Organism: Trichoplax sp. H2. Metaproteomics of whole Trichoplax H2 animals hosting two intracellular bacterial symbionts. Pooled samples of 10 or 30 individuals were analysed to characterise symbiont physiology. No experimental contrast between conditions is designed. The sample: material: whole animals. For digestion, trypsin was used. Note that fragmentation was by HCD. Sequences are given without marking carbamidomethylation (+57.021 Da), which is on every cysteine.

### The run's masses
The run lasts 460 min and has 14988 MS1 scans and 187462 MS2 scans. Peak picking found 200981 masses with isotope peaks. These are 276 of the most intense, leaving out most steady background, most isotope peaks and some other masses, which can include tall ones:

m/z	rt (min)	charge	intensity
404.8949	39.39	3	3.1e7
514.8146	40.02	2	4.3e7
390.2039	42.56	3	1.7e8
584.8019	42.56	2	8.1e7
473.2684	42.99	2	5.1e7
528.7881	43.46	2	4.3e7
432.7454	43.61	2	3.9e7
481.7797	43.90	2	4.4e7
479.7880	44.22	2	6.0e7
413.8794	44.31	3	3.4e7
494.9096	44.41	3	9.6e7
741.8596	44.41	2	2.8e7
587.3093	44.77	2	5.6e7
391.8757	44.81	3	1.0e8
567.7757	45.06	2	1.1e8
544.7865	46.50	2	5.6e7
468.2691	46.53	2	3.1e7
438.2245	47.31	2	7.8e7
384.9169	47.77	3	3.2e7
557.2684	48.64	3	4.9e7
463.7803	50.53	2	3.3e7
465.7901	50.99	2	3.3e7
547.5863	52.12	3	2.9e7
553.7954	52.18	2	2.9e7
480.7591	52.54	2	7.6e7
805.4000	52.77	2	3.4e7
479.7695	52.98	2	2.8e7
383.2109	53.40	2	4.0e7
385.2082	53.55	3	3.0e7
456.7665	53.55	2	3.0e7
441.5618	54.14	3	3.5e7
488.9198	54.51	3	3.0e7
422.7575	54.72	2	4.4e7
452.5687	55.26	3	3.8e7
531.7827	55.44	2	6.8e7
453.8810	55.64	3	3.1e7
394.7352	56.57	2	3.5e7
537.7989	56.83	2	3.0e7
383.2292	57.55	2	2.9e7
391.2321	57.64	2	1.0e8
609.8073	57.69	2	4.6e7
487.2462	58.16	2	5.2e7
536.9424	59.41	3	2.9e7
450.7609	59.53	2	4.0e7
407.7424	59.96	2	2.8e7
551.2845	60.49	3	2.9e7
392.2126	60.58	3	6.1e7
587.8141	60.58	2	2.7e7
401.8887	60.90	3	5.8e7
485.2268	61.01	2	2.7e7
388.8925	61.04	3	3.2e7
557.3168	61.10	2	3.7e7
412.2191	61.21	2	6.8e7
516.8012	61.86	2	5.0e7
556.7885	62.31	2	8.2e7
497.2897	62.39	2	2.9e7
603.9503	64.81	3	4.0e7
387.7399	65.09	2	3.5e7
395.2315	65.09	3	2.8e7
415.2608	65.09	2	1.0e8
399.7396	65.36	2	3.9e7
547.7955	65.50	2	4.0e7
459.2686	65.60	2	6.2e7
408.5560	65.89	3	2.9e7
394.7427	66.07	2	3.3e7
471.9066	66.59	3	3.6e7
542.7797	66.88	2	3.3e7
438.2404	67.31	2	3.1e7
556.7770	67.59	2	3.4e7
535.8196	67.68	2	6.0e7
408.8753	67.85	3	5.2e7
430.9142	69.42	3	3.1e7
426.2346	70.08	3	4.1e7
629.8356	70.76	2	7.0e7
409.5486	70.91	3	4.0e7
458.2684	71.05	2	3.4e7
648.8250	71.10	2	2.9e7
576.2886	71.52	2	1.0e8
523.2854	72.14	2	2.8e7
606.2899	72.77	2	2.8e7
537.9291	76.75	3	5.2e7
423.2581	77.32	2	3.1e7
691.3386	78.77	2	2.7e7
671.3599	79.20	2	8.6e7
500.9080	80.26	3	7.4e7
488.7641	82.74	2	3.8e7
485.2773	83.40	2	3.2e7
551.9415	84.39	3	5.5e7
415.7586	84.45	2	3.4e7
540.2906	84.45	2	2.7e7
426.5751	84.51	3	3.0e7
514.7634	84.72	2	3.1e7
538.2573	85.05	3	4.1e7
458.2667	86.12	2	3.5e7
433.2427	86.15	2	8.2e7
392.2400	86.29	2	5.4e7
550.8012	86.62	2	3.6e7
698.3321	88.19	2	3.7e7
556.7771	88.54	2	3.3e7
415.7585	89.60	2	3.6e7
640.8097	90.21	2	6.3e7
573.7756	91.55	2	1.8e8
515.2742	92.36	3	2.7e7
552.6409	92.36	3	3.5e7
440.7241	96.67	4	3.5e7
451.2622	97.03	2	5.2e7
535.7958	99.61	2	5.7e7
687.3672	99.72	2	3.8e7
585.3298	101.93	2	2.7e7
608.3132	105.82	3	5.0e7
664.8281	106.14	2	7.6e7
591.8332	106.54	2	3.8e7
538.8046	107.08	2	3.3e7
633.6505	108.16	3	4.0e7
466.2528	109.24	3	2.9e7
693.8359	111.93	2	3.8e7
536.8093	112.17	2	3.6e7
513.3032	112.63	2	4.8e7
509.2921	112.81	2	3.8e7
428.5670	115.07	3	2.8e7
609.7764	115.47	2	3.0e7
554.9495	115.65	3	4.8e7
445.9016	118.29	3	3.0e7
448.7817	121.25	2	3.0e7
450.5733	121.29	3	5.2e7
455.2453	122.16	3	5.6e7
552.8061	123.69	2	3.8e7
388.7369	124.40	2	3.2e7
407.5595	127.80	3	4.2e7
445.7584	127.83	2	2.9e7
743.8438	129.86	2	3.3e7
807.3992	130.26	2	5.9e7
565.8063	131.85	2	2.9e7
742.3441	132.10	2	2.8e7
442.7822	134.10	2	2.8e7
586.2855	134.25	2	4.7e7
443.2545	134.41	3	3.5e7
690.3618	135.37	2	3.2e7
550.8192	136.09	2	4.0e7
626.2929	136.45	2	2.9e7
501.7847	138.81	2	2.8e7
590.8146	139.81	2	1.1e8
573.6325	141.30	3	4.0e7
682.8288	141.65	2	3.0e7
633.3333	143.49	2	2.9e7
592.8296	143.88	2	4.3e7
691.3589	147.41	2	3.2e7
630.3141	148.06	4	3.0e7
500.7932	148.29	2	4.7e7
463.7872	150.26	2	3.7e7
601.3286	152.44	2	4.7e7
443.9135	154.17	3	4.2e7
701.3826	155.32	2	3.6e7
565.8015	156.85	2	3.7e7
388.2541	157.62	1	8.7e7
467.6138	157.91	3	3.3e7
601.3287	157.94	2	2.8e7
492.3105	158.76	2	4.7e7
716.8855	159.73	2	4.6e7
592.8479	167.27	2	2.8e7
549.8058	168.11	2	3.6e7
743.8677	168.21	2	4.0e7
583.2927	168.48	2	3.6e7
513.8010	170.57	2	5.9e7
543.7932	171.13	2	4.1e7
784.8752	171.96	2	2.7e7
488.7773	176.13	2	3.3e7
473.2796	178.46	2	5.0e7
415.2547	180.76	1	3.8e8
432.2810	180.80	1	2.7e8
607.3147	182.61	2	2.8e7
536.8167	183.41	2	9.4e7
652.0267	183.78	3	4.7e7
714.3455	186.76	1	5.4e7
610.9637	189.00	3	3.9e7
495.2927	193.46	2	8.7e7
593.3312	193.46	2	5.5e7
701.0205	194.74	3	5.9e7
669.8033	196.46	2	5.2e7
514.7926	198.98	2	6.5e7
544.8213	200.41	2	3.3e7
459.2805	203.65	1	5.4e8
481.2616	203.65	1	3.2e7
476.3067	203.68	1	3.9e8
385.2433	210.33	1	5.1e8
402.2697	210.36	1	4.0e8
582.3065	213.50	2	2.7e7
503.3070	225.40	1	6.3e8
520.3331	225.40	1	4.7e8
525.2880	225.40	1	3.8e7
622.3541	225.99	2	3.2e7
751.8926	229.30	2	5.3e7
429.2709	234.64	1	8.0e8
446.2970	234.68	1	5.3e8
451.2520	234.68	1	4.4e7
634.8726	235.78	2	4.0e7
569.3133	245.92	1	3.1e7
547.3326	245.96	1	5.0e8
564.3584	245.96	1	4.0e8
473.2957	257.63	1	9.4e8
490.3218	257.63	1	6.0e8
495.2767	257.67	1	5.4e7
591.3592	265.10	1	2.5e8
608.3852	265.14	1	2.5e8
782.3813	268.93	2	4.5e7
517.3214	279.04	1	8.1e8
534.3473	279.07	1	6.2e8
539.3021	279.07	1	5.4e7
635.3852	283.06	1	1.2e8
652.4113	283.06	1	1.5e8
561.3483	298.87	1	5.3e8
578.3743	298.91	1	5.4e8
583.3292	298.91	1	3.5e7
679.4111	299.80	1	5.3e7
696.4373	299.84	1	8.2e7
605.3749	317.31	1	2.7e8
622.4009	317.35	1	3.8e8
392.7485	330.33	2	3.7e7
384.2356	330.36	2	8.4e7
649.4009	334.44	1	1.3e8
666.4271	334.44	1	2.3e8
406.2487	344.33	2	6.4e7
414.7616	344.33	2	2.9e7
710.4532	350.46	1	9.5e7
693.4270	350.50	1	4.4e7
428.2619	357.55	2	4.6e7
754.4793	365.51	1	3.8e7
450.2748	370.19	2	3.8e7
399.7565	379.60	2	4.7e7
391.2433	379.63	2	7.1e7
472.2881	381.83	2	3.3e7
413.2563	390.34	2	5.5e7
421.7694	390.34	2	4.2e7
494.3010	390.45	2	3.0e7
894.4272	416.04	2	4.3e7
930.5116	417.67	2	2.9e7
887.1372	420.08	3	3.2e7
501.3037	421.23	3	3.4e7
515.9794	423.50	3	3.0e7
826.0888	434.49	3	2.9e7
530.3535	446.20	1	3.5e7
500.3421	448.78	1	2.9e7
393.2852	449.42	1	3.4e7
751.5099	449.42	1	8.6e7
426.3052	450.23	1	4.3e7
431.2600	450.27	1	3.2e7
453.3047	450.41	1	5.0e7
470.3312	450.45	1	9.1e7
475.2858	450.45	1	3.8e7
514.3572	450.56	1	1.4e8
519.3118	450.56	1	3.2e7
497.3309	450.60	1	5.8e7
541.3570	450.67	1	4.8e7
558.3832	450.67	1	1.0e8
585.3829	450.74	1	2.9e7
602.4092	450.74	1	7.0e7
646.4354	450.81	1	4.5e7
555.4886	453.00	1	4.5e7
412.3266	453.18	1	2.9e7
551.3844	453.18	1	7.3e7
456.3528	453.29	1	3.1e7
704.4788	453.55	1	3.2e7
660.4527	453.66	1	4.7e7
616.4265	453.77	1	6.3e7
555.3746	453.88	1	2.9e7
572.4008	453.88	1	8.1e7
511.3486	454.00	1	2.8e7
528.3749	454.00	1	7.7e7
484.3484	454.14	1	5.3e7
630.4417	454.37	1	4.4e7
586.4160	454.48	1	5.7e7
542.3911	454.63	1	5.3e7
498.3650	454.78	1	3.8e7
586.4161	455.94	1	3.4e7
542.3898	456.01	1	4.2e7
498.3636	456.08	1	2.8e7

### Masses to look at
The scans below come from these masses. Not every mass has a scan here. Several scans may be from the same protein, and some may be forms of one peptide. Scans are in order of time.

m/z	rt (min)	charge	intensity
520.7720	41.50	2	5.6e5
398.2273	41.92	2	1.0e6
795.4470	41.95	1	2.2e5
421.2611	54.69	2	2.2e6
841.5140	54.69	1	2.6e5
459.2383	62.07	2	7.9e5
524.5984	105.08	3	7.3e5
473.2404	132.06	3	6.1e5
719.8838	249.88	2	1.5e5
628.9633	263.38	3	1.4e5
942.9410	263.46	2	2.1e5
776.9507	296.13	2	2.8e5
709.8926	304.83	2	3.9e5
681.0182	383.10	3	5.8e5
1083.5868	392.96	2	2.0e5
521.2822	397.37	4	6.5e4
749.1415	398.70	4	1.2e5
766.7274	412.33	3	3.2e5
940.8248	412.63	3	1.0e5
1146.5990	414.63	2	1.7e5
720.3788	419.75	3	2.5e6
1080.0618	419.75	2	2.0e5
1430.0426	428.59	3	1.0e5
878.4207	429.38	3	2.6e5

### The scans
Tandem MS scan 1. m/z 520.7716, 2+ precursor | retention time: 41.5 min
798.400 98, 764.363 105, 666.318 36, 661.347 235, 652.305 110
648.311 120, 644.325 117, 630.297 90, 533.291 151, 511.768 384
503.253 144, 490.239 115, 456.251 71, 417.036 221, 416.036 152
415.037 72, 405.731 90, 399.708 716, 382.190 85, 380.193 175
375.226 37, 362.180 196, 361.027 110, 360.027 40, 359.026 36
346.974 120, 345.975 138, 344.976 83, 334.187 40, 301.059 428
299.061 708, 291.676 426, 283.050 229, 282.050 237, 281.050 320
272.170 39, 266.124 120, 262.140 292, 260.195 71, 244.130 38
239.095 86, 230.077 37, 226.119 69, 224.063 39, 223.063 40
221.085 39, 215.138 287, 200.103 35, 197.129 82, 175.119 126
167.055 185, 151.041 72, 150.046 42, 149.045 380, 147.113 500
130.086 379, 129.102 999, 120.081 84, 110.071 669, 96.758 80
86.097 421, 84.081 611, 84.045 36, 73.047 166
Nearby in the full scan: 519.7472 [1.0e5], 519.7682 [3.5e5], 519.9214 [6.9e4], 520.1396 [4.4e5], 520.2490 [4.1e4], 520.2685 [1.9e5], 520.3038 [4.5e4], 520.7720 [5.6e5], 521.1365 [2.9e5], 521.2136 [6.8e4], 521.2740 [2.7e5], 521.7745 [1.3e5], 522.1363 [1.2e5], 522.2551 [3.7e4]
Ion assignments: 129.102 = y1-H2O; 399.708 = y7^2; 110.071 = imm. H; 84.081 = imm. K-NH3; 147.113 = y1; 86.097 = imm. L/I; 511.768 = precursor-H2O^2; 130.086 = y1-NH3; 262.140 = y2; 215.138 = a2; 661.347 = y6; 362.180 = b3-H2O; 380.193 = b3; 533.291 = y5; 266.124 = int. HQ; 648.311 = b6-H2O; 644.325 = y6-NH3; 490.239 = b4-H2O; 798.400 = y7; 456.251 = y8^2; 244.130 = y2-H2O; 375.226 = y3; 84.045 = imm. E-H2O; 666.318 = b6
Best hit: ELHQSALDK
P(correct): 0.99

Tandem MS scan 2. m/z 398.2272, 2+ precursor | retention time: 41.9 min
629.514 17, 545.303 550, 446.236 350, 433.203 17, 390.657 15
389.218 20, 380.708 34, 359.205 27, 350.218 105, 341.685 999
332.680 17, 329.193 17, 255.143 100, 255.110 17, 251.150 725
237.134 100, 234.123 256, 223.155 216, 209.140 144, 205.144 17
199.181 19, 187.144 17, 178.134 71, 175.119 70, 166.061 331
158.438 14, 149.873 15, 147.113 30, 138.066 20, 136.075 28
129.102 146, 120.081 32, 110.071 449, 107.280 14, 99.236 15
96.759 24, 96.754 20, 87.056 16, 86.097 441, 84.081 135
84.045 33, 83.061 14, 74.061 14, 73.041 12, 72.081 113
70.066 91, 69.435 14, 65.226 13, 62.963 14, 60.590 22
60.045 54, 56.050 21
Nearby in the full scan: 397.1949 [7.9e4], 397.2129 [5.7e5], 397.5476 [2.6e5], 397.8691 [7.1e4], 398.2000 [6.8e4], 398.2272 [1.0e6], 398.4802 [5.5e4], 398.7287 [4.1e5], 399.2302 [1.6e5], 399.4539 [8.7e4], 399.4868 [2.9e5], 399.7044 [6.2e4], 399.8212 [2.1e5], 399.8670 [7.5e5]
Ion assignments: 341.685 = y6^2; 251.150 = b2; 545.303 = y5; 110.071 = imm. H; 86.097 = imm. L/I; 446.236 = y4; 223.155 = a2; 209.140 = int. HV-CO; 72.081 = imm. V; 350.218 = b3; 237.134 = int. HV; 255.143 = y2-NH3; 70.066 = imm. P; 175.119 = y1; 60.045 = imm. S; 359.205 = y3; 389.218 = precursor-H2O^2; 332.680 = y6-H2O^2
Best hit: LHVSSPR
P(correct): 0.95

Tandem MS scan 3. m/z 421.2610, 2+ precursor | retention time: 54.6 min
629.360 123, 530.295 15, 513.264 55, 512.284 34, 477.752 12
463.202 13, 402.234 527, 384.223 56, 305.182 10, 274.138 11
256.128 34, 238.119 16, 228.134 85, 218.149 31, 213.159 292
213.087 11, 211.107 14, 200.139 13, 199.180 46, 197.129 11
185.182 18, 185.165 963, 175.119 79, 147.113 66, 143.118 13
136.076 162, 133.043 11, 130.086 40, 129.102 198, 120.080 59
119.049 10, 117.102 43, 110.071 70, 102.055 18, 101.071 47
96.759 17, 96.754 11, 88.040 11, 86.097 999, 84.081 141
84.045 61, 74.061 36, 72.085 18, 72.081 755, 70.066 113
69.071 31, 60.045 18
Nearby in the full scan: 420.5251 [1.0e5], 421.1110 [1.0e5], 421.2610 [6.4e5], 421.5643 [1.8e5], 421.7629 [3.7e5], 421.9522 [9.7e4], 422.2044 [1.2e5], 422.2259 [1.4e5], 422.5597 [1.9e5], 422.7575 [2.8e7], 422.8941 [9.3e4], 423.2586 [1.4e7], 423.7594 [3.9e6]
Ion assignments: 86.097 = imm. L/I; 185.165 = a2; 72.081 = imm. V; 402.234 = y4; 213.159 = b2; 129.102 = y1-H2O; 84.081 = imm. K-NH3; 629.360 = y6; 70.066 = imm. P; 228.134 = int. VQ; 147.113 = y1; 84.045 = imm. Q-NH3; 384.223 = y4-H2O; 513.264 = y5-NH3; 101.071 = imm. Q; 130.086 = y1-NH3; 256.128 = int. PSA; 512.284 = y5-H2O; 218.149 = y2; 60.045 = imm. S; 238.119 = int. PSA-H2O; 530.295 = y5; 200.139 = y2-H2O; 305.182 = y3
Best hit: VIVQPSAK
P(correct): 0.99

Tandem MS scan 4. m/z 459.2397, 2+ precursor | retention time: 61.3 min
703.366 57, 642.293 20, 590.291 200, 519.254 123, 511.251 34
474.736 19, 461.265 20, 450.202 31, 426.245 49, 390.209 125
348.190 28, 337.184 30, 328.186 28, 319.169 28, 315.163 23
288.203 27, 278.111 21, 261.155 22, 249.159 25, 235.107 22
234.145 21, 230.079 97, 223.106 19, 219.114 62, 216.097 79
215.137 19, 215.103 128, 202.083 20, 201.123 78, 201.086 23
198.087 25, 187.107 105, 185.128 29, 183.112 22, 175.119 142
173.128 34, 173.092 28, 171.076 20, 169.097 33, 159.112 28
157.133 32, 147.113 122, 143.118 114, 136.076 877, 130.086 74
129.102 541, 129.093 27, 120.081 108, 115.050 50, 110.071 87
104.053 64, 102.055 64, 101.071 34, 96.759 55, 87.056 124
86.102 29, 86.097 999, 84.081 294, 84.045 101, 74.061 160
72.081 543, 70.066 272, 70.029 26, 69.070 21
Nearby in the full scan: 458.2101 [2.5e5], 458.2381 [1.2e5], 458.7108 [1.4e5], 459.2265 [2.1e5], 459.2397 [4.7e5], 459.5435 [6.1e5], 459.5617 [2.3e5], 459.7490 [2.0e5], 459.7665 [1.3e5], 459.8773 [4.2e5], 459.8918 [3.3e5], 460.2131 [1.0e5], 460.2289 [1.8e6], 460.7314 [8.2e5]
Ion assignments: 86.097 = imm. L/I; 72.081 = imm. V; 590.291 = y6; 175.119 = y1; 215.103 = b2; 390.209 = y4; 519.254 = y5; 187.107 = a2; 84.045 = imm. E-H2O; 216.097 = int. AGS; 102.055 = imm. E; 703.366 = y7; 328.186 = b3; 319.169 = y3; 198.087 = int. AGS-H2O
Best hit: VDIAEAGSR
P(correct): 0.99

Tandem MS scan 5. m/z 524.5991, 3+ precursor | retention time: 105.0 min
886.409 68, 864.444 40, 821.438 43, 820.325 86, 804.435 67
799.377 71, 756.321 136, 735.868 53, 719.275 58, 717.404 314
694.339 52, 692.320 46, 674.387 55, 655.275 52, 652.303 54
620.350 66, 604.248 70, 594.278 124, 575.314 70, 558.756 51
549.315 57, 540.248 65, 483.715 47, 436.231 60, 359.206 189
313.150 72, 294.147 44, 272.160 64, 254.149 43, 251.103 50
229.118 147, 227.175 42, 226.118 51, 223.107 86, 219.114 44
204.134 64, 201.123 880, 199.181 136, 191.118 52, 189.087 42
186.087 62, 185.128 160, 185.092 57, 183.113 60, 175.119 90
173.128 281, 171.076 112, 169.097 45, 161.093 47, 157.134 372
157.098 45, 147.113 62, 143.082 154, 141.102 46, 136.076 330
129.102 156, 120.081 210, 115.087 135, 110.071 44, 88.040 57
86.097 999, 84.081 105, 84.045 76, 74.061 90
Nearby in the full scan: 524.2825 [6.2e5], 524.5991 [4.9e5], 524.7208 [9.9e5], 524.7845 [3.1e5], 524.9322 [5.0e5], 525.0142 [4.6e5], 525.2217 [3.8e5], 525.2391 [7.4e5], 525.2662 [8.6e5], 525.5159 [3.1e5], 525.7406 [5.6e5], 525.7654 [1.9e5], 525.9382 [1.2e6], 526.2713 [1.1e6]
Ion assignments: 86.097 = imm. L/I; 157.134 = a2; 120.081 = imm. F; 185.128 = b2; 129.102 = y1-H2O; 594.278 = y10^2; 84.081 = imm. K-NH3; 74.061 = y1^2; 84.045 = imm. E-H2O; 272.160 = b3; 204.134 = y2; 147.113 = y1; 88.040 = imm. D; 694.339 = y12^2; 558.756 = y9^2; 110.071 = imm. H; 254.149 = b3-H2O
Best hit: ALSIAFEDHQQQGK
P(correct): 0.90
Probably co-isolated: AATSPALFNR [z=2] - 143.082 = b2; 175.119 = y1; 436.231 = y3; 549.315 = y4; 620.350 = y5; 717.404 = y6; 804.435 = y7

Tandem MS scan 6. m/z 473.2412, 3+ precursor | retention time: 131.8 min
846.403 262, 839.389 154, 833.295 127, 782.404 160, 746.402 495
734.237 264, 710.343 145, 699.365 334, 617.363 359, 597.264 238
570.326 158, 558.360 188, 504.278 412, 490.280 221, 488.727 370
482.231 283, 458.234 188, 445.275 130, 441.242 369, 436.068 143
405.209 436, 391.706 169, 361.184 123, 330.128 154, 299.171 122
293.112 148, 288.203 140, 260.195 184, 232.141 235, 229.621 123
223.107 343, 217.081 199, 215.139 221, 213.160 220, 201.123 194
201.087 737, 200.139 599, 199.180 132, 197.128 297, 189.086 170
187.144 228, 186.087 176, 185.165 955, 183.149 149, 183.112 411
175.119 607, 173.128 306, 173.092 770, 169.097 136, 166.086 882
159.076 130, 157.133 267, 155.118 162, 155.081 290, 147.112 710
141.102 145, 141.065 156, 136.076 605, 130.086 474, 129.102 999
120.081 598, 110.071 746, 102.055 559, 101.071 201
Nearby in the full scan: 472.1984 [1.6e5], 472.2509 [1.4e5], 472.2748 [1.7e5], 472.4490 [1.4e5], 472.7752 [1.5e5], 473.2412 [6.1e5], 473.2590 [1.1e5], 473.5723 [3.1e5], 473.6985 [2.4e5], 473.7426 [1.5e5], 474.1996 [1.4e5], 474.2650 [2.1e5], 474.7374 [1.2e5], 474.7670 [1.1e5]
Ion assignments: 110.071 = imm. H; 175.119 = y1; 136.076 = imm. Y; 200.139 = a2; 102.055 = imm. E; 488.727 = y8^2; 482.231 = y4; 597.264 = y5; 839.389 = y7; 710.343 = y6
Best hit: NLTLHELDGSYR
P(correct): 0.99

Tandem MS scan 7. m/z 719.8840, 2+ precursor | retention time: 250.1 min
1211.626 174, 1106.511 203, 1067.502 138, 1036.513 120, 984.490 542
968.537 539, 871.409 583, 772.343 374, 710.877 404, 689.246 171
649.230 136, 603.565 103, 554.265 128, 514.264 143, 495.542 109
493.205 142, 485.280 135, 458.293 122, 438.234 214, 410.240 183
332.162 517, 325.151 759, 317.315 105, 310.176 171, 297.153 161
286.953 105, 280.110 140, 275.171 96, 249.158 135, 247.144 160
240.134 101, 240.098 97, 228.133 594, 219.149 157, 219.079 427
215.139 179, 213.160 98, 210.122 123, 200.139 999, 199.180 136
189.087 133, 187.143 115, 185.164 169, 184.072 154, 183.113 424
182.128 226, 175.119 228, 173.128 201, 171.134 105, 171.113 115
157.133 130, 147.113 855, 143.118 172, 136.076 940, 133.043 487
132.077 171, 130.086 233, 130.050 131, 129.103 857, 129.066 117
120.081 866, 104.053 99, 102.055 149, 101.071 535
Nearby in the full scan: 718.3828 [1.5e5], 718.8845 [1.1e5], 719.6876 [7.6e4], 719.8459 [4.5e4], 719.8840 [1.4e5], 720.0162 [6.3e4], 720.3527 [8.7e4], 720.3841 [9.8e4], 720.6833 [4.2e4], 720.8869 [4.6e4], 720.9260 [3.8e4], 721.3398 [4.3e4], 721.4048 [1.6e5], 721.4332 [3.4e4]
Ion assignments: 200.139 = a2; 136.076 = imm. Y; 120.081 = imm. F; 129.103 = y1-H2O; 147.113 = y1; 325.151 = b3-NH3; 228.133 = b2; 871.409 = y7; 984.490 = y8; 101.071 = a1; 710.877 = precursor-H2O^2; 772.343 = y6; 130.086 = y1-NH3; 438.234 = b4-NH3; 1211.626 = y10; 310.176 = y2; 185.164 = int. LV-CO; 102.055 = imm. E; 514.264 = y4; 210.122 = b2-H2O; 213.160 = int. LV
Best hit: QVNLLVEEFGYK
P(correct): 0.99

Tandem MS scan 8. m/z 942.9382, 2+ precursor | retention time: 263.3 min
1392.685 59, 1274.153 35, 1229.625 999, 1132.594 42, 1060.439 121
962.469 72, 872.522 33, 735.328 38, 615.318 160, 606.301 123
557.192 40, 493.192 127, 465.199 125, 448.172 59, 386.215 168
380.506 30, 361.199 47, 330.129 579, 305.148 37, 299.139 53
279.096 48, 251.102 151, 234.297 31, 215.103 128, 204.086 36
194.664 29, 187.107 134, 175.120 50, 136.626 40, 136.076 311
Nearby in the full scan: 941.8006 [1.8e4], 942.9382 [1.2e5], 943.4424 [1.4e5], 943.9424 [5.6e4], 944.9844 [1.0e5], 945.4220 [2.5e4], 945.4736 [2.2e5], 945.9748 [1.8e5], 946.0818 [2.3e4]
Ion assignments: 1229.625 = y11; 330.129 = b3; 136.076 = imm. Y; 386.215 = y3; 615.318 = y11^2; 251.102 = int. DY-CO; 187.107 = a2; 215.103 = b2; 493.192 = b4; 465.199 = a4; 606.301 = y5; 962.469 = y8; 1392.685 = y12; 175.120 = y1; 279.096 = int. DY
Best hit: DVDYYPGLNLEGYPNR
P(correct): 0.99

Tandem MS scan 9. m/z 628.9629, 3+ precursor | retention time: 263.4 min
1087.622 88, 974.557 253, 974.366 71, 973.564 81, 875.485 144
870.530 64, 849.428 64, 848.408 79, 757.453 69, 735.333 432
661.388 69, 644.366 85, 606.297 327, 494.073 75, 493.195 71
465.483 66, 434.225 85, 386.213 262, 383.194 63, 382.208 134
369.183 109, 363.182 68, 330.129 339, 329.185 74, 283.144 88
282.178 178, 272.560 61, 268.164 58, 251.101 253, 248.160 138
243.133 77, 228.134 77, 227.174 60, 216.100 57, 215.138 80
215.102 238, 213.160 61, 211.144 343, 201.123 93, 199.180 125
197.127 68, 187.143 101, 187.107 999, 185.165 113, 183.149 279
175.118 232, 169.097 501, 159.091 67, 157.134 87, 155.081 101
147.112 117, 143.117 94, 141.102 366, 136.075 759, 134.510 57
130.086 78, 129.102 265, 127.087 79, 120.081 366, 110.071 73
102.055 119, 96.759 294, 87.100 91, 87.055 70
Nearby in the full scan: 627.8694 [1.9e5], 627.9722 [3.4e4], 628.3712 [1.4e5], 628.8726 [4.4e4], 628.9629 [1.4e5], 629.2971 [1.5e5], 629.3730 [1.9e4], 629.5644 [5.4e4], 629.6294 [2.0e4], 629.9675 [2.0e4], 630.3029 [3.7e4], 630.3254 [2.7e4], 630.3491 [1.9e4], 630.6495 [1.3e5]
Same neutral mass as scan 8, at another charge and at about the same time. Shared peaks include scan 8's b2, b3, b4, y1, y3 and y5.
Ion assignments: 187.107 = a2; 136.075 = imm. Y; 735.333 = y6; 330.129 = b3; 606.297 = y5; 386.213 = y3; 215.102 = b2; 175.118 = y1; 382.208 = int. PGLN; 102.055 = imm. E; 369.183 = y3-NH3; 493.195 = b4; 87.055 = imm. N; 268.164 = int. PGL
Best hit: DVDYYPGLNLEGYPNR
P(correct): 0.90

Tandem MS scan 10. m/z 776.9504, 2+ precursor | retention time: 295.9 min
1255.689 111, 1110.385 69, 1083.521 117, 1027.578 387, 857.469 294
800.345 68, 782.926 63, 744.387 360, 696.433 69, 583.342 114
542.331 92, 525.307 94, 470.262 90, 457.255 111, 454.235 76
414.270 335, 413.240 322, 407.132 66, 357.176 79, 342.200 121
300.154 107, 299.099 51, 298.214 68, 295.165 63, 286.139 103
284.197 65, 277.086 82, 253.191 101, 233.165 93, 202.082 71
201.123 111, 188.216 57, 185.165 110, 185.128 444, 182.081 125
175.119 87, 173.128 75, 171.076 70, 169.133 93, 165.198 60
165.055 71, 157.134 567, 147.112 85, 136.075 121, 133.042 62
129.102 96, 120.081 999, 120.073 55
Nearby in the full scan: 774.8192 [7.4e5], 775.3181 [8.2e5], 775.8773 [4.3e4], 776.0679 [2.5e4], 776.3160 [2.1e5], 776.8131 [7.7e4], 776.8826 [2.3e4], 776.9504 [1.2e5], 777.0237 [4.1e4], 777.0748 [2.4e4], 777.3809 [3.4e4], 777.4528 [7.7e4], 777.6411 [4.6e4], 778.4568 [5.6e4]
Ion assignments: 157.134 = a2; 185.128 = b2; 1027.578 = y10; 744.387 = y7; 414.270 = y4; 413.240 = b4; 857.469 = y8; 342.200 = int. IID; 583.342 = b6; 201.123 = y2-NH3; 1255.689 = y12; 286.139 = int. DLG; 129.102 = y1-H2O; 525.307 = y5-NH3; 542.331 = y5; 147.112 = y1; 696.433 = b7; 298.214 = b3; 284.197 = int. LGL
Best hit: AIIDLGLLSDQPVAK
P(correct): 0.99

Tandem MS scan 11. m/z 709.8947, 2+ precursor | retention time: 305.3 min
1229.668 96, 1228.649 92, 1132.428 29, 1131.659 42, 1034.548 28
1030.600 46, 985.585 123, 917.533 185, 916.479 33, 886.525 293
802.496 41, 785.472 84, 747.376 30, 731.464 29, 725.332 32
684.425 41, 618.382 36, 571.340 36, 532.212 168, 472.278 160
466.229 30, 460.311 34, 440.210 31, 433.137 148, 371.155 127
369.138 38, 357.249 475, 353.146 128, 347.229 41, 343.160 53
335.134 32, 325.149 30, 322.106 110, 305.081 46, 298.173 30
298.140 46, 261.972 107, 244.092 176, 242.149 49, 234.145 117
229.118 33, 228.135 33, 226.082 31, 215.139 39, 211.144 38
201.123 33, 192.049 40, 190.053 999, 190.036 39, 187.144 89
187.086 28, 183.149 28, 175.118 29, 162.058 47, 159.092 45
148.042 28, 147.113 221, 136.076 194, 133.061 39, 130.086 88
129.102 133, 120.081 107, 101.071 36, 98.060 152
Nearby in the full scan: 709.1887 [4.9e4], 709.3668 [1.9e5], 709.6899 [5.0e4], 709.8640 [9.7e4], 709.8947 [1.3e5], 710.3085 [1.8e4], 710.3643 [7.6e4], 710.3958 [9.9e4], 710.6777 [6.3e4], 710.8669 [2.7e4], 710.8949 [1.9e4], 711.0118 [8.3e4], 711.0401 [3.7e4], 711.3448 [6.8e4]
Ion assignments: 147.113 = y1; 917.533 = y9; 129.102 = y1-H2O; 371.155 = b4-H2O; 234.145 = y2; 130.086 = y1-NH3; 785.472 = y8-NH3; 1030.600 = y10; 1131.659 = y11; 802.496 = y8; 347.229 = y3; 618.382 = y6; 460.311 = y4; 731.464 = y7
Best hit: EGTTIDALSALLSK
P(correct): 0.90

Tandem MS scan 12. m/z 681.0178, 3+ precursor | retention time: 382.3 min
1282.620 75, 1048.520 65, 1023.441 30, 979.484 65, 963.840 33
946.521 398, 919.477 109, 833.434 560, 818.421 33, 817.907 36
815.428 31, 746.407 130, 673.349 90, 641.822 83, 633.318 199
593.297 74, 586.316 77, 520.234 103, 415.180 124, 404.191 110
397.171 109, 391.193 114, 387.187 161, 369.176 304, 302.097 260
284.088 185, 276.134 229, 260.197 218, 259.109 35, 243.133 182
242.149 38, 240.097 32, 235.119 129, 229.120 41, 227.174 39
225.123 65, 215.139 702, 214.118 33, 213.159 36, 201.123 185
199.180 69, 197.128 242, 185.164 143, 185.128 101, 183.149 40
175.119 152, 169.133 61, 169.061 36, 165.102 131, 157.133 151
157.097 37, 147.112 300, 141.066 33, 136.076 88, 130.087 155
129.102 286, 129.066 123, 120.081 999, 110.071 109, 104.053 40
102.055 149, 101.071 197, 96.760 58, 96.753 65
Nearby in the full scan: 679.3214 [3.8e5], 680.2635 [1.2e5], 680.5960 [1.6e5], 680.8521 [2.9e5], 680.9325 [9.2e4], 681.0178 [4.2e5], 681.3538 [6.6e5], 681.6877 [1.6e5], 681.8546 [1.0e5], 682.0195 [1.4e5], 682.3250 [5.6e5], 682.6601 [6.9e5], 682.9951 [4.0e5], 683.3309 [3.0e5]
Ion assignments: 120.081 = imm. F; 215.139 = a2; 147.112 = y1; 129.102 = y1-H2O; 260.197 = y2; 101.071 = imm. Q; 243.133 = b2; 130.087 = y1-NH3; 102.055 = a1; 404.191 = int. FQQ; 919.477 = y8; 110.071 = imm. H; 673.349 = y6; 641.822 = y11^2; 586.316 = y5; 593.297 = y10^2; 225.123 = b2-H2O; 1048.520 = y9; 817.907 = y14-NH3^2
Best hit: EIFQQLPHEFVSPNDLK
P(correct): 0.99

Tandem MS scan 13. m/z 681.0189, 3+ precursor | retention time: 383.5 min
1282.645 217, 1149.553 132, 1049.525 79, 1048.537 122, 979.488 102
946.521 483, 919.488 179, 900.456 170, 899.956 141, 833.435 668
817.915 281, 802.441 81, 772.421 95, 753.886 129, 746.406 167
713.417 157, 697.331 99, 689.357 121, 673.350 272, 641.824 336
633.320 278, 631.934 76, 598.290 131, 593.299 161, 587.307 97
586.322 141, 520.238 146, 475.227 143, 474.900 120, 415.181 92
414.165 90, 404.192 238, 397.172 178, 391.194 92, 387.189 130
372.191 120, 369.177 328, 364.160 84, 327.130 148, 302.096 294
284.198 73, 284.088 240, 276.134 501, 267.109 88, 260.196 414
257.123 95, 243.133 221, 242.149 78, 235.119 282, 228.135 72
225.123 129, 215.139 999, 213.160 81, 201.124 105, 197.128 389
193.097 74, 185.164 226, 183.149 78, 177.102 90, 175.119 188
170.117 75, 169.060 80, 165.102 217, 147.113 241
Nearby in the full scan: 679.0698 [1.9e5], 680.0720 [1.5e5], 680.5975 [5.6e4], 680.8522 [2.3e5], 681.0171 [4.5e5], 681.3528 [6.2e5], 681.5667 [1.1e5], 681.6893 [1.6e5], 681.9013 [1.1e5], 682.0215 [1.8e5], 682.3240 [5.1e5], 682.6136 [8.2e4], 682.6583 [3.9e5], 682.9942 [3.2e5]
Same precursor as scan 12. The peaks in common include scan 12's y1, y2, y5, y6, y8, y9, y10^2 and y11^2.
Ion assignments: 215.139 = a2; 260.196 = y2; 641.824 = y11^2; 817.915 = y14-NH3^2; 633.320 = y11-NH3^2; 673.350 = y6; 147.113 = y1; 404.192 = int. FQQ; 243.133 = b2; 1282.645 = y11; 919.488 = y8; 900.456 = y15^2 isotope; 593.299 = y10^2; 327.130 = int. PND; 586.322 = y5; 899.956 = y15^2; 225.123 = b2-H2O; 753.886 = y13-NH3^2; 1048.537 = y9; 689.357 = y12-H2O^2; 372.191 = b3-H2O; 697.331 = int. PHEFVS; 772.421 = y7; 414.165 = int. SPND; 364.160 = int. PHE
Best hit: EIFQQLPHEFVSPNDLK
P(correct): 0.99

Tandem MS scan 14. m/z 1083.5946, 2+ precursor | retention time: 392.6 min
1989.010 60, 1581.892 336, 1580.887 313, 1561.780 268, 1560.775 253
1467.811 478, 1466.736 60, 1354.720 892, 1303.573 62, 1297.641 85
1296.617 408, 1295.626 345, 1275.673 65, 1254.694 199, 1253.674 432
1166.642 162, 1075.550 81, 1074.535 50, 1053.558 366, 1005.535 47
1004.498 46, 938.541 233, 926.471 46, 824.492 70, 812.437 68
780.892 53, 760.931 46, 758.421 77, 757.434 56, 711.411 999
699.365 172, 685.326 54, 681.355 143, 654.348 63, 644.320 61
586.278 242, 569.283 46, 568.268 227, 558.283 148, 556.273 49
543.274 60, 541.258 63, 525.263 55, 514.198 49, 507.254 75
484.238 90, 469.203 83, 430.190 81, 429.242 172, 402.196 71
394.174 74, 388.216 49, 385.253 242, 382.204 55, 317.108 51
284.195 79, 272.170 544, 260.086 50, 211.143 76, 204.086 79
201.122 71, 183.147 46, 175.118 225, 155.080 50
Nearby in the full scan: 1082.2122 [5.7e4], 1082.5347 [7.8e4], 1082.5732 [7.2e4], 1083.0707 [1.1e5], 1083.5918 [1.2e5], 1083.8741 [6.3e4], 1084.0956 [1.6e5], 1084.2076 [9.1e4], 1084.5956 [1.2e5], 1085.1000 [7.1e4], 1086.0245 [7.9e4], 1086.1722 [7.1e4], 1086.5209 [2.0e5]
Ion assignments: 711.411 = y6; 1354.720 = y12; 272.170 = y2; 1467.811 = y13; 1253.674 = y11; 1053.558 = y9; 1581.892 = y14 isotope; 1580.887 = y14; 385.253 = y3; 586.278 = b7; 938.541 = y8; 568.268 = b7-H2O; 175.118 = y1; 699.365 = b8; 1166.642 = y10; 558.283 = a7; 681.355 = b8-H2O; 430.190 = int. SIDN; 284.195 = int. GIL; 211.143 = int. LP; 201.122 = int. SI; 824.492 = y7; 812.437 = b9; 317.108 = int. SGDG; 260.086 = int. SGD; 1005.535 = y19^2; 183.147 = int. LP-CO
Best hit: GVSGDGILITSIDNLPTQLPR
P(correct): 0.99

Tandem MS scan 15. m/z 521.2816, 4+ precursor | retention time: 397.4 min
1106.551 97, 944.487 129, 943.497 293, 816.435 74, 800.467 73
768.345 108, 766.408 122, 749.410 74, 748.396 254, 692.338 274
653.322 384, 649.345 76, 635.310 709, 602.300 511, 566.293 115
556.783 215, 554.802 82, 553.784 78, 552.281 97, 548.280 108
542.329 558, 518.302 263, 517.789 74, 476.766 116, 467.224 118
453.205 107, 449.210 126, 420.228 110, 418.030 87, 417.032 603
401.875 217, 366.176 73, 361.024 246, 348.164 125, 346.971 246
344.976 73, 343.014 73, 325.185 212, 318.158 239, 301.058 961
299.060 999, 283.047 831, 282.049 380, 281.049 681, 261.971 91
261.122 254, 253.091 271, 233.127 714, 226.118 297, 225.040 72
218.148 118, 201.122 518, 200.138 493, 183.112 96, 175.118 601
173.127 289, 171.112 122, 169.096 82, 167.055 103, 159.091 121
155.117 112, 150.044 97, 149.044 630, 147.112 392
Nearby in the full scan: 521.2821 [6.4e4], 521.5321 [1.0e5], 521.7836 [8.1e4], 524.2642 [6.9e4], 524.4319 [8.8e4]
Ion assignments: 635.310 = b6-H2O; 542.329 = y5; 201.122 = y2-NH3; 200.138 = y2-H2O; 147.112 = y1; 653.322 = b6; 943.497 = y8; 253.091 = b2; 748.396 = b7-H2O; 318.158 = b6-H2O^2; 401.875 = y10^3; 325.185 = int. PQV; 449.210 = b4-H2O; 348.164 = b3-H2O; 766.408 = b7; 467.224 = b4; 218.148 = y2; 566.293 = b5; 548.280 = b5-H2O; 1106.551 = y9; 553.784 = y9^2; 366.176 = b3
Best hit: HDLTVSLLPYTYHPQVAK
P(correct): 0.99

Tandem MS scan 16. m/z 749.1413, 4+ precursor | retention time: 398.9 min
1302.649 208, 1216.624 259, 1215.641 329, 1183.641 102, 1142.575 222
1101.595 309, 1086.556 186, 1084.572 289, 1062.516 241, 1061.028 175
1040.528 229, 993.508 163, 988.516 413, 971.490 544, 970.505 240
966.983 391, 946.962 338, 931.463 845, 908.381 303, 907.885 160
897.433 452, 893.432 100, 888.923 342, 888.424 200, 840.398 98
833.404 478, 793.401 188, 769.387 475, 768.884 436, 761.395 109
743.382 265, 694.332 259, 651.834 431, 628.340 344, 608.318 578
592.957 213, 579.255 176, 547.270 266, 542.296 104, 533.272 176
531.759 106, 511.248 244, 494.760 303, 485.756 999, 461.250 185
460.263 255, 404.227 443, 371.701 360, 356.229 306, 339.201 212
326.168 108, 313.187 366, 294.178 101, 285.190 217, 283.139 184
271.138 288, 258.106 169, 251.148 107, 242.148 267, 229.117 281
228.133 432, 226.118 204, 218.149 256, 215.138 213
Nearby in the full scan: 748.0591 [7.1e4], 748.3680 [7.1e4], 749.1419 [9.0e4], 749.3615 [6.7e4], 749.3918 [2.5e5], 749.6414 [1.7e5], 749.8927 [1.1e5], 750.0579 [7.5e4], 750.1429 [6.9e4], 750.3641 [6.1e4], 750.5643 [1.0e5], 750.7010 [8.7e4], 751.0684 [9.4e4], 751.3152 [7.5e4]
Ion assignments: 485.756 = b9-H2O^2; 608.318 = y10^2; 971.490 = b9-NH3; 833.404 = y14^2; 769.387 = y13^2 isotope; 897.433 = y15^2; 404.227 = y3; 768.884 = y13^2; 228.133 = b2; 651.834 = y11^2; 988.516 = b9; 313.187 = int. PSK; 371.701 = b7-H2O^2; 628.340 = y5-H2O; 888.923 = y15-NH3^2; 946.962 = y16^2; 1215.641 = y10; 1101.595 = b10; 494.760 = b9^2; 1084.572 = b10-NH3; 229.117 = int. ID; 242.148 = int. QI; 743.382 = b7-NH3; 218.149 = y2; 460.263 = b4-H2O; 511.248 = int. PGQID; 970.505 = b9-H2O; 1302.649 = y11; 888.424 = y15-H2O^2; 461.250 = b4-NH3; 283.139 = int. PGQ; 533.272 = y4; 1061.028 = y18^2; 258.106 = int. QE; 251.148 = int. IH; 542.296 = b10-H2O^2; 1183.641 = b11-NH3
Best hit: QVIHPGQIDIVQESFSPSKEQIEWAK
P(correct): 0.90

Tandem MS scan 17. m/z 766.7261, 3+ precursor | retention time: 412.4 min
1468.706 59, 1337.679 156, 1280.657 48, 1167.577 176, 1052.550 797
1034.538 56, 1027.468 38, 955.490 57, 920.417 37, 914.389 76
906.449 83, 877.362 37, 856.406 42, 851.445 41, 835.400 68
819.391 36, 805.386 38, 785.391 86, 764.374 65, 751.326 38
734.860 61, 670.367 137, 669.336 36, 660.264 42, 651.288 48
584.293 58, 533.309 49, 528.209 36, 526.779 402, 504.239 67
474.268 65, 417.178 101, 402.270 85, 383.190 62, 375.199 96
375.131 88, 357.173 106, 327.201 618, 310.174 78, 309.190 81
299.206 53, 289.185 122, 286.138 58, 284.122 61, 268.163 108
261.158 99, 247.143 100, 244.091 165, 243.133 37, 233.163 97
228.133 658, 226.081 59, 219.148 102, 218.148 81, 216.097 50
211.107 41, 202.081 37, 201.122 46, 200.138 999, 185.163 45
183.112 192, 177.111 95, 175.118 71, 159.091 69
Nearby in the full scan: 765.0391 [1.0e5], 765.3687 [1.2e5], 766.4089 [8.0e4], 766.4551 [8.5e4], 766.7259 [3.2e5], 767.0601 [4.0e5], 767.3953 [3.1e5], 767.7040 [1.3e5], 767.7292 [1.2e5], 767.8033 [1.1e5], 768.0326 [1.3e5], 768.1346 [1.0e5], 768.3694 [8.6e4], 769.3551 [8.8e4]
Ion assignments: 200.138 = a2; 1052.550 = y10; 228.133 = b2; 327.201 = b3; 526.779 = y10^2; 1167.577 = y11; 244.091 = int. NE; 1337.679 = y13; 670.367 = y6; 289.185 = y3; 268.163 = int. PGI; 357.173 = int. LNE; 219.148 = int. VF-CO; 417.178 = int. MGLD; 247.143 = int. VF; 261.158 = int. FL; 233.163 = int. FL-CO; 375.199 = int. FLN; 375.131 = int. NEM; 785.391 = y7; 402.270 = y4; 309.190 = b3-H2O; 218.148 = y2; 310.174 = b3-NH3; 504.239 = int. FLNE; 474.268 = b4; 383.190 = int. GLDP; 734.860 = y14^2; 226.081 = int. NE-H2O; 584.293 = y11^2; 286.138 = int. GLD; 955.490 = y9; 1034.538 = y10-H2O; 299.206 = a3; 216.097 = int. NE-CO; 533.309 = y5; 651.288 = int. PGIDHM; 1280.657 = y12; 201.122 = y2-NH3; 856.406 = y16^2; 211.107 = b2-NH3
Best hit: NLVFLNEMGLDPGIDHMLAAK
P(correct): 0.99

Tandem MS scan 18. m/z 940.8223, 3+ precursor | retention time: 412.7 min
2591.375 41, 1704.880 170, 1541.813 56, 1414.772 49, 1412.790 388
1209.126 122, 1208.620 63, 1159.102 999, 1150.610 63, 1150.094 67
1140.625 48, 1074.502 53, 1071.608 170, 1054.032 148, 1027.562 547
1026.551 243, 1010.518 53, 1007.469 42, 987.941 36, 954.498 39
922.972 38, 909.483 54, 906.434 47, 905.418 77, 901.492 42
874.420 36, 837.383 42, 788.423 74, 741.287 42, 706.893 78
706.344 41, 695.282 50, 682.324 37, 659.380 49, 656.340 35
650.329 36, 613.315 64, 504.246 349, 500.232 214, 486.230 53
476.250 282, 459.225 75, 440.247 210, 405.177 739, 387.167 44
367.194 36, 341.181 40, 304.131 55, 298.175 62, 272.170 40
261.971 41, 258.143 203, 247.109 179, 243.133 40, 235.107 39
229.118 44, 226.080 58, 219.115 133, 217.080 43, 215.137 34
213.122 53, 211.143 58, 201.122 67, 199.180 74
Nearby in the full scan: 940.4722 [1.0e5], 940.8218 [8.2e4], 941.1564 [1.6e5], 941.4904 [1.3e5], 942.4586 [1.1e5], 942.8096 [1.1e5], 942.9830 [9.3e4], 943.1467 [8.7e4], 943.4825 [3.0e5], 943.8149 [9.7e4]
Ion assignments: 1159.102 = y20^2; 405.177 = b4; 1412.790 = y12; 504.246 = b5; 476.250 = a5; 500.232 = int. PISSD; 440.247 = b5-CH4SO; 258.143 = b3; 247.109 = int. VM(+15.99); 1704.880 = y14; 1071.608 = y9; 1054.032 = y18^2; 219.115 = int. VM(+15.99)-CO; 1209.126 = y21^2 isotope; 706.893 = y12^2; 788.423 = y6; 201.122 = int. IS; 1150.094 = y20-H2O^2; 613.315 = int. PISSDI; 1208.620 = y21^2; 298.175 = int. PIS; 211.143 = int. PI; 1541.813 = y13; 304.131 = int. GVM(+15.99); 909.483 = y15^2; 486.230 = b5-H2O; 1010.518 = y17^2; 659.380 = y5; 387.167 = b4-H2O; 229.118 = int. DI; 901.492 = y7; 243.133 = int. LE; 341.181 = b4-CH4SO; 215.137 = int. LE-CO
Best hit: TGVM(+15.99)VPISSDIYEPMLGLLEKENIR
P(correct): 0.99

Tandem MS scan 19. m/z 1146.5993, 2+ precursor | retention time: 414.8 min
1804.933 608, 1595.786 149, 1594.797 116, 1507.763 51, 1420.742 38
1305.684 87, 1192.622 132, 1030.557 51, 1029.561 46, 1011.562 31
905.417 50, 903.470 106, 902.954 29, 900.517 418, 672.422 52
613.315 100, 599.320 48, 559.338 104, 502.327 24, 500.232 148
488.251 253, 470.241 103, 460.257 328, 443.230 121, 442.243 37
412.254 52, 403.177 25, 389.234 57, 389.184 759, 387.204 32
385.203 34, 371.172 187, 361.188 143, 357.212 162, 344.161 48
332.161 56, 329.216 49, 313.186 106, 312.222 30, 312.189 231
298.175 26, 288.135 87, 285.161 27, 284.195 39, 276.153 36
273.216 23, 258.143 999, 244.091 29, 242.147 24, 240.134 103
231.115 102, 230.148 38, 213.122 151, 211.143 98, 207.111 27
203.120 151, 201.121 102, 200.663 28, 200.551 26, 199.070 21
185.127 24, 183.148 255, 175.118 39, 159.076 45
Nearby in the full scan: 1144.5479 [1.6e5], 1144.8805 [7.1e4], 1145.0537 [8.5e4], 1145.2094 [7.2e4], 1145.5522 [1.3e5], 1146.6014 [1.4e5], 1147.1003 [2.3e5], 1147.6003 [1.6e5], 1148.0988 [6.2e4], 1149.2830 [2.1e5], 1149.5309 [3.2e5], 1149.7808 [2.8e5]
Ion assignments: 258.143 = b3; 389.184 = b4; 1804.933 = y16; 900.517 = y8; 460.257 = a5; 183.148 = int. PI-CO; 488.251 = b5; 371.172 = b4-H2O; 203.120 = int. VM-CO; 500.232 = int. PISSD; 361.188 = a4; 1192.622 = y10; 1594.797 = y14; 559.338 = y5; 470.241 = b5-H2O; 240.134 = b3-H2O; 231.115 = int. VM; 201.121 = int. IS; 613.315 = int. PISSDI; 211.143 = int. PI; 288.135 = int. GVM; 389.234 = y3; 672.422 = y6; 1030.557 = y9 isotope; 1507.763 = y13; 1029.561 = y9; 159.076 = b2; 284.195 = int. LGL; 1420.742 = y12; 230.148 = a3; 276.153 = y2; 387.204 = int. GVMV; 298.175 = int. PIS; 403.177 = int. ISSD
Best hit: TGVMVPISSDIYEPMLGLLEK
P(correct): 0.99

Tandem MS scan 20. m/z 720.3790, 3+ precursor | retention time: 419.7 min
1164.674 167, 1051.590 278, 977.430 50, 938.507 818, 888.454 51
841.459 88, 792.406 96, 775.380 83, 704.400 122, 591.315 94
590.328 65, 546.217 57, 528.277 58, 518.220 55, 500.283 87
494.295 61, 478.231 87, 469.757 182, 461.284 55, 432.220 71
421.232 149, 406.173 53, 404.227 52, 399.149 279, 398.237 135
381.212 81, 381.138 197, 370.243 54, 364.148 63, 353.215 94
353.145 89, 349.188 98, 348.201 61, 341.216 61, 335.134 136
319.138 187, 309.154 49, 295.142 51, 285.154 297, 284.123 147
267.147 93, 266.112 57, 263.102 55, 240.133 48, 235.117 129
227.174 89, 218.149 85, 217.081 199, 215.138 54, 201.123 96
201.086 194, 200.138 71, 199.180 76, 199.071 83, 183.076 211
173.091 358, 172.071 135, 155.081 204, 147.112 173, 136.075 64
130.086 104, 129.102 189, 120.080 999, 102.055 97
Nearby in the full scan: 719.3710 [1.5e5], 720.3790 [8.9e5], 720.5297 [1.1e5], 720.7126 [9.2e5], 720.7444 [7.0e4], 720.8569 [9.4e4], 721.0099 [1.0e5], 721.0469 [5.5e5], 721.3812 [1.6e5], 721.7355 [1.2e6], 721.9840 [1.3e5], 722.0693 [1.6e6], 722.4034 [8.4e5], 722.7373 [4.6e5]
Ion assignments: 120.080 = imm. F; 938.507 = y8; 173.091 = a2; 285.154 = int. GNL; 399.149 = b4-H2O; 1051.590 = y9; 183.076 = b2-H2O; 217.081 = int. TD; 201.086 = b2; 129.102 = y1-H2O; 319.138 = int. FGN; 469.757 = y8^2; 147.112 = y1; 1164.674 = y10; 421.232 = y7^2; 284.123 = b3-H2O; 172.071 = int. GN; 398.237 = int. GNLL; 235.117 = int. PH; 704.400 = y6; 130.086 = y1-NH3; 349.188 = y3; 102.055 = a1; 201.123 = y2-NH3; 591.315 = y5; 267.147 = int. FF-CO; 227.174 = int. LL; 841.459 = y7; 478.231 = y4; 218.149 = y2; 199.071 = int. TD-H2O; 199.180 = int. LL-CO; 200.138 = y2-H2O; 432.220 = int. FGNL; 590.328 = int. PHLIE; 364.148 = int. TDF; 348.201 = int. LPH; 341.216 = int. NLL; 546.217 = b5-H2O; 263.102 = int. DF; 461.284 = int. LLPH; 295.142 = int. FF; 977.430 = b9-H2O
Best hit: EATDFFGNLLLPHLIEMAK
P(correct): 0.99

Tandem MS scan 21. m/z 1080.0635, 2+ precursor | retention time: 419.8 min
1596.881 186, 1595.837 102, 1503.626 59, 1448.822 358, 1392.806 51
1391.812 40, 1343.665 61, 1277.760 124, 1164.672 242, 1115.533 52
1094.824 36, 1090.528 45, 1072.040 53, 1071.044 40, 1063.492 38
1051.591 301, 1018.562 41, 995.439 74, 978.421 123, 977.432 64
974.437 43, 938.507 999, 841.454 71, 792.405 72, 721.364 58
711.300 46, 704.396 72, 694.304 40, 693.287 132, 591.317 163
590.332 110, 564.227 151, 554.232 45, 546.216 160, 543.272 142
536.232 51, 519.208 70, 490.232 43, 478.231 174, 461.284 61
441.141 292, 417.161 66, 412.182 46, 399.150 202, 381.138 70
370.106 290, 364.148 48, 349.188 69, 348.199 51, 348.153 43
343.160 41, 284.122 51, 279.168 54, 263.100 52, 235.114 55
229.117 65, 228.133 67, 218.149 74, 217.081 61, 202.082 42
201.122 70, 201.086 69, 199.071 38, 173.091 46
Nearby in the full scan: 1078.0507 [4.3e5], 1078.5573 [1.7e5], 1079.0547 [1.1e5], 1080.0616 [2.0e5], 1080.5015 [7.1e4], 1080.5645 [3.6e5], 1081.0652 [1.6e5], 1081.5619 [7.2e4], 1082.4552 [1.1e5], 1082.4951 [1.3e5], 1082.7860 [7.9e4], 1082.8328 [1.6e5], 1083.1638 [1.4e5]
The same neutral mass as scan 20, at another charge and at about the same time. Recurring here: scan 20's y3, y4, y5, y6, y7, y8, y9 and y10.
Ion assignments: 938.507 = y8; 1448.822 = y13; 1051.591 = y9; 1164.672 = y10; 399.150 = b4-H2O; 478.231 = y4; 591.317 = y5; 546.216 = b5-H2O; 564.227 = b5; 693.287 = b6-H2O; 1277.760 = y11; 978.421 = b9-NH3; 995.439 = b9; 218.149 = y2; 704.396 = y6; 841.454 = y7; 201.122 = y2-NH3; 201.086 = b2; 349.188 = y3; 228.133 = int. NL; 417.161 = b4; 977.432 = b9-H2O; 461.284 = int. LLPH; 217.081 = int. TD; 721.364 = int. PHLIEM; 263.100 = int. DF; 536.232 = a5; 1392.806 = y12 isotope; 284.122 = b3-H2O; 348.199 = int. LPH; 364.148 = int. TDF; 711.300 = b6; 173.091 = a2; 1090.528 = b10-H2O; 1071.044 = precursor-H2O^2; 1391.812 = y12; 199.071 = int. TD-H2O
Best hit: EATDFFGNLLLPHLIEMAK
P(correct): 0.99

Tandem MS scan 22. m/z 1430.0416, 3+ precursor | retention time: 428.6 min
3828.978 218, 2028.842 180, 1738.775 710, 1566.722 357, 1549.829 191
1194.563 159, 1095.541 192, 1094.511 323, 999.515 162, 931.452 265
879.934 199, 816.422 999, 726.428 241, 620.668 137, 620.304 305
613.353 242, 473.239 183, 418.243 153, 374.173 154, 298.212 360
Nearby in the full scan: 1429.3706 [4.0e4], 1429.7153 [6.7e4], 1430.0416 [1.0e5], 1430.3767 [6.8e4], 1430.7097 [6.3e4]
Ion assignments: 816.422 = y8; 1738.775 = y16; 298.212 = b3; 1566.722 = y14; 1094.511 = y10; 620.304 = y6; 931.452 = y9; 613.353 = b6; 726.428 = b7; 473.239 = int. PFEV; 374.173 = int. PFE; 418.243 = y4
Best hit: LLAISDISADPQGSIEFLYSVTNIGDPFEVYDPVSDAATR as its M+2 isotope
P(correct): 0.85

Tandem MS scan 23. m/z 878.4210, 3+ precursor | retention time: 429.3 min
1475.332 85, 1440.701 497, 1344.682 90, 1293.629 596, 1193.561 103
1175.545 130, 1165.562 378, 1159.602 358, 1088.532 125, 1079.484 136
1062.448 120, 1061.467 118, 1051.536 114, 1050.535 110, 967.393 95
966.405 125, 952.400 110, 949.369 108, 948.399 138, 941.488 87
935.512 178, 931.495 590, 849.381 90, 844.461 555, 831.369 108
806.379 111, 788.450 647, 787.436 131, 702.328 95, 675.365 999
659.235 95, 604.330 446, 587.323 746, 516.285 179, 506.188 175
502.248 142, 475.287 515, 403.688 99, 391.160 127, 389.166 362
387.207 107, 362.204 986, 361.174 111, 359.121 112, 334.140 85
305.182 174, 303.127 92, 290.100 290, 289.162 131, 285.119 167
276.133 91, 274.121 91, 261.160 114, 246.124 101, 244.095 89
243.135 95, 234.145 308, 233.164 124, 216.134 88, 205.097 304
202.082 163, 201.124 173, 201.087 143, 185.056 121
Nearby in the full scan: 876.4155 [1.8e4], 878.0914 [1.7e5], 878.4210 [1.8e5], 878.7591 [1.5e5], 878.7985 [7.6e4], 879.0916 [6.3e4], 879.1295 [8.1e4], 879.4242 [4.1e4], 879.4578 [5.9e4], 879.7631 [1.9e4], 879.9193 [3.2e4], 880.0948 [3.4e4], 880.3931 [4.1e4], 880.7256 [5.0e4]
Ion assignments: 675.365 = y7; 362.204 = y4; 788.450 = y8; 1293.629 = y13; 475.287 = y5; 1440.701 = y14; 604.330 = y6; 1165.562 = y11; 234.145 = y2; 205.097 = int. FG; 935.512 = y9; 305.182 = y3; 285.119 = b3-H2O; 202.082 = b2; 201.087 = int. AE; 948.399 = b8-H2O; 1079.484 = b9; 1175.545 = b10-NH3; 391.160 = int. FGAD; 966.405 = b8; 233.164 = int. IF-CO; 185.056 = b2-NH3; 1062.448 = b9-NH3; 1061.467 = b9-H2O; 1051.536 = y10 isotope; 261.160 = int. IF; 359.121 = int. GADD; 806.379 = b7; 1050.535 = y10; 949.369 = b8-NH3; 387.207 = int. CLI; 243.135 = int. EI; 303.127 = b3; 274.121 = int. CL; 276.133 = int. FGA; 244.095 = int. GAD; 216.134 = y2-H2O
Best hit: SNTFDLQCLIFGADDFLAEIGASK as its M+1 isotope
P(correct): 0.99

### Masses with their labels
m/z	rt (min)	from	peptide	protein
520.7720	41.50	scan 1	ELHQSALDK	Uncharacterized protein (B3RKH6)
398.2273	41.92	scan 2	LHVSSPR	Uncharacterized protein (B3RKH6)
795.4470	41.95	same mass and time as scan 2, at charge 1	LHVSSPR	Uncharacterized protein (B3RKH6)
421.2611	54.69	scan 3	VIVQPSAK	Uncharacterized protein (B3RKH6)
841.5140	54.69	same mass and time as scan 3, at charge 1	VIVQPSAK	Uncharacterized protein (B3RKH6)
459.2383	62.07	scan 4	VDIAEAGSR	Uncharacterized protein (B3RKH6)
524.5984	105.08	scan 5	ALSIAFEDHQQQGK	Citramalyl-CoA lyase, mitochondrial (B3RZI7)
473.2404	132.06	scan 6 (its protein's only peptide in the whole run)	NLTLHELDGSYR	Transporter (B3RVU2) (rests on one peptide)
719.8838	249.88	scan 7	QVNLLVEEFGYK	Uncharacterized protein (B3RKH6)
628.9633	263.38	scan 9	DVDYYPGLNLEGYPNR	Uncharacterized protein (B3RKH6)
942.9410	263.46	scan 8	DVDYYPGLNLEGYPNR	Uncharacterized protein (B3RKH6)
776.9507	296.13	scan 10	AIIDLGLLSDQPVAK	Uncharacterized protein (B3RKH6)
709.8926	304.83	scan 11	EGTTIDALSALLSK	Uncharacterized protein (B3RKH6)
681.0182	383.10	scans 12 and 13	EIFQQLPHEFVSPNDLK	Uncharacterized protein (B3RKH6)
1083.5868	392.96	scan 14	GVSGDGILITSIDNLPTQLPR	Uncharacterized protein (B3RKH6)
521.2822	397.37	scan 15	HDLTVSLLPYTYHPQVAK	Uncharacterized protein (B3RKH6)
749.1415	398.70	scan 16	QVIHPGQIDIVQESFSPSKEQIEWAK	Citramalyl-CoA lyase, mitochondrial (B3RZI7)
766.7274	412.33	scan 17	NLVFLNEMGLDPGIDHMLAAK	Uncharacterized protein (B3RKH6)
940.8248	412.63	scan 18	TGVM(+15.99)VPISSDIYEPMLGLLEKENIR	Uncharacterized protein (B3RKH6)
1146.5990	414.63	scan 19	TGVMVPISSDIYEPMLGLLEK	Uncharacterized protein (B3RKH6)
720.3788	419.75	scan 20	EATDFFGNLLLPHLIEMAK	Uncharacterized protein (B3RKH6)
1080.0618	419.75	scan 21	EATDFFGNLLLPHLIEMAK	Uncharacterized protein (B3RKH6)
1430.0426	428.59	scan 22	LLAISDISADPQGSIEFLYSVTNIGDPFEVYDPVSDAATR as its M+2 isotope	Uncharacterized protein (B3RKH6)
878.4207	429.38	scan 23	SNTFDLQCLIFGADDFLAEIGASK as its M+1 isotope	Citramalyl-CoA lyase, mitochondrial (B3RZI7)

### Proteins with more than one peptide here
- Scans 1, 2, 3, 4, 7, 8, 9, 10, 11, 12, 13, 14, 15, 17, 18, 19, 20, 21 and 22: 16 peptides of Uncharacterized protein (TRIADDRAFT_36926, B3RKH6, Trichoplax adhaerens). These scans cover residues 51-70, 202-210, 239-255, 354-433, 478-484, 555-572, 593-622, 696-711, 795-823 and 892-916 of its 924 residues.
- Scans 5, 16 and 23: 3 peptides of Citramalyl-CoA lyase, mitochondrial (TRIADDRAFT_26921, B3RZI7, Trichoplax adhaerens). These scans cover residues 173-196 and 251-290 of its 325 residues.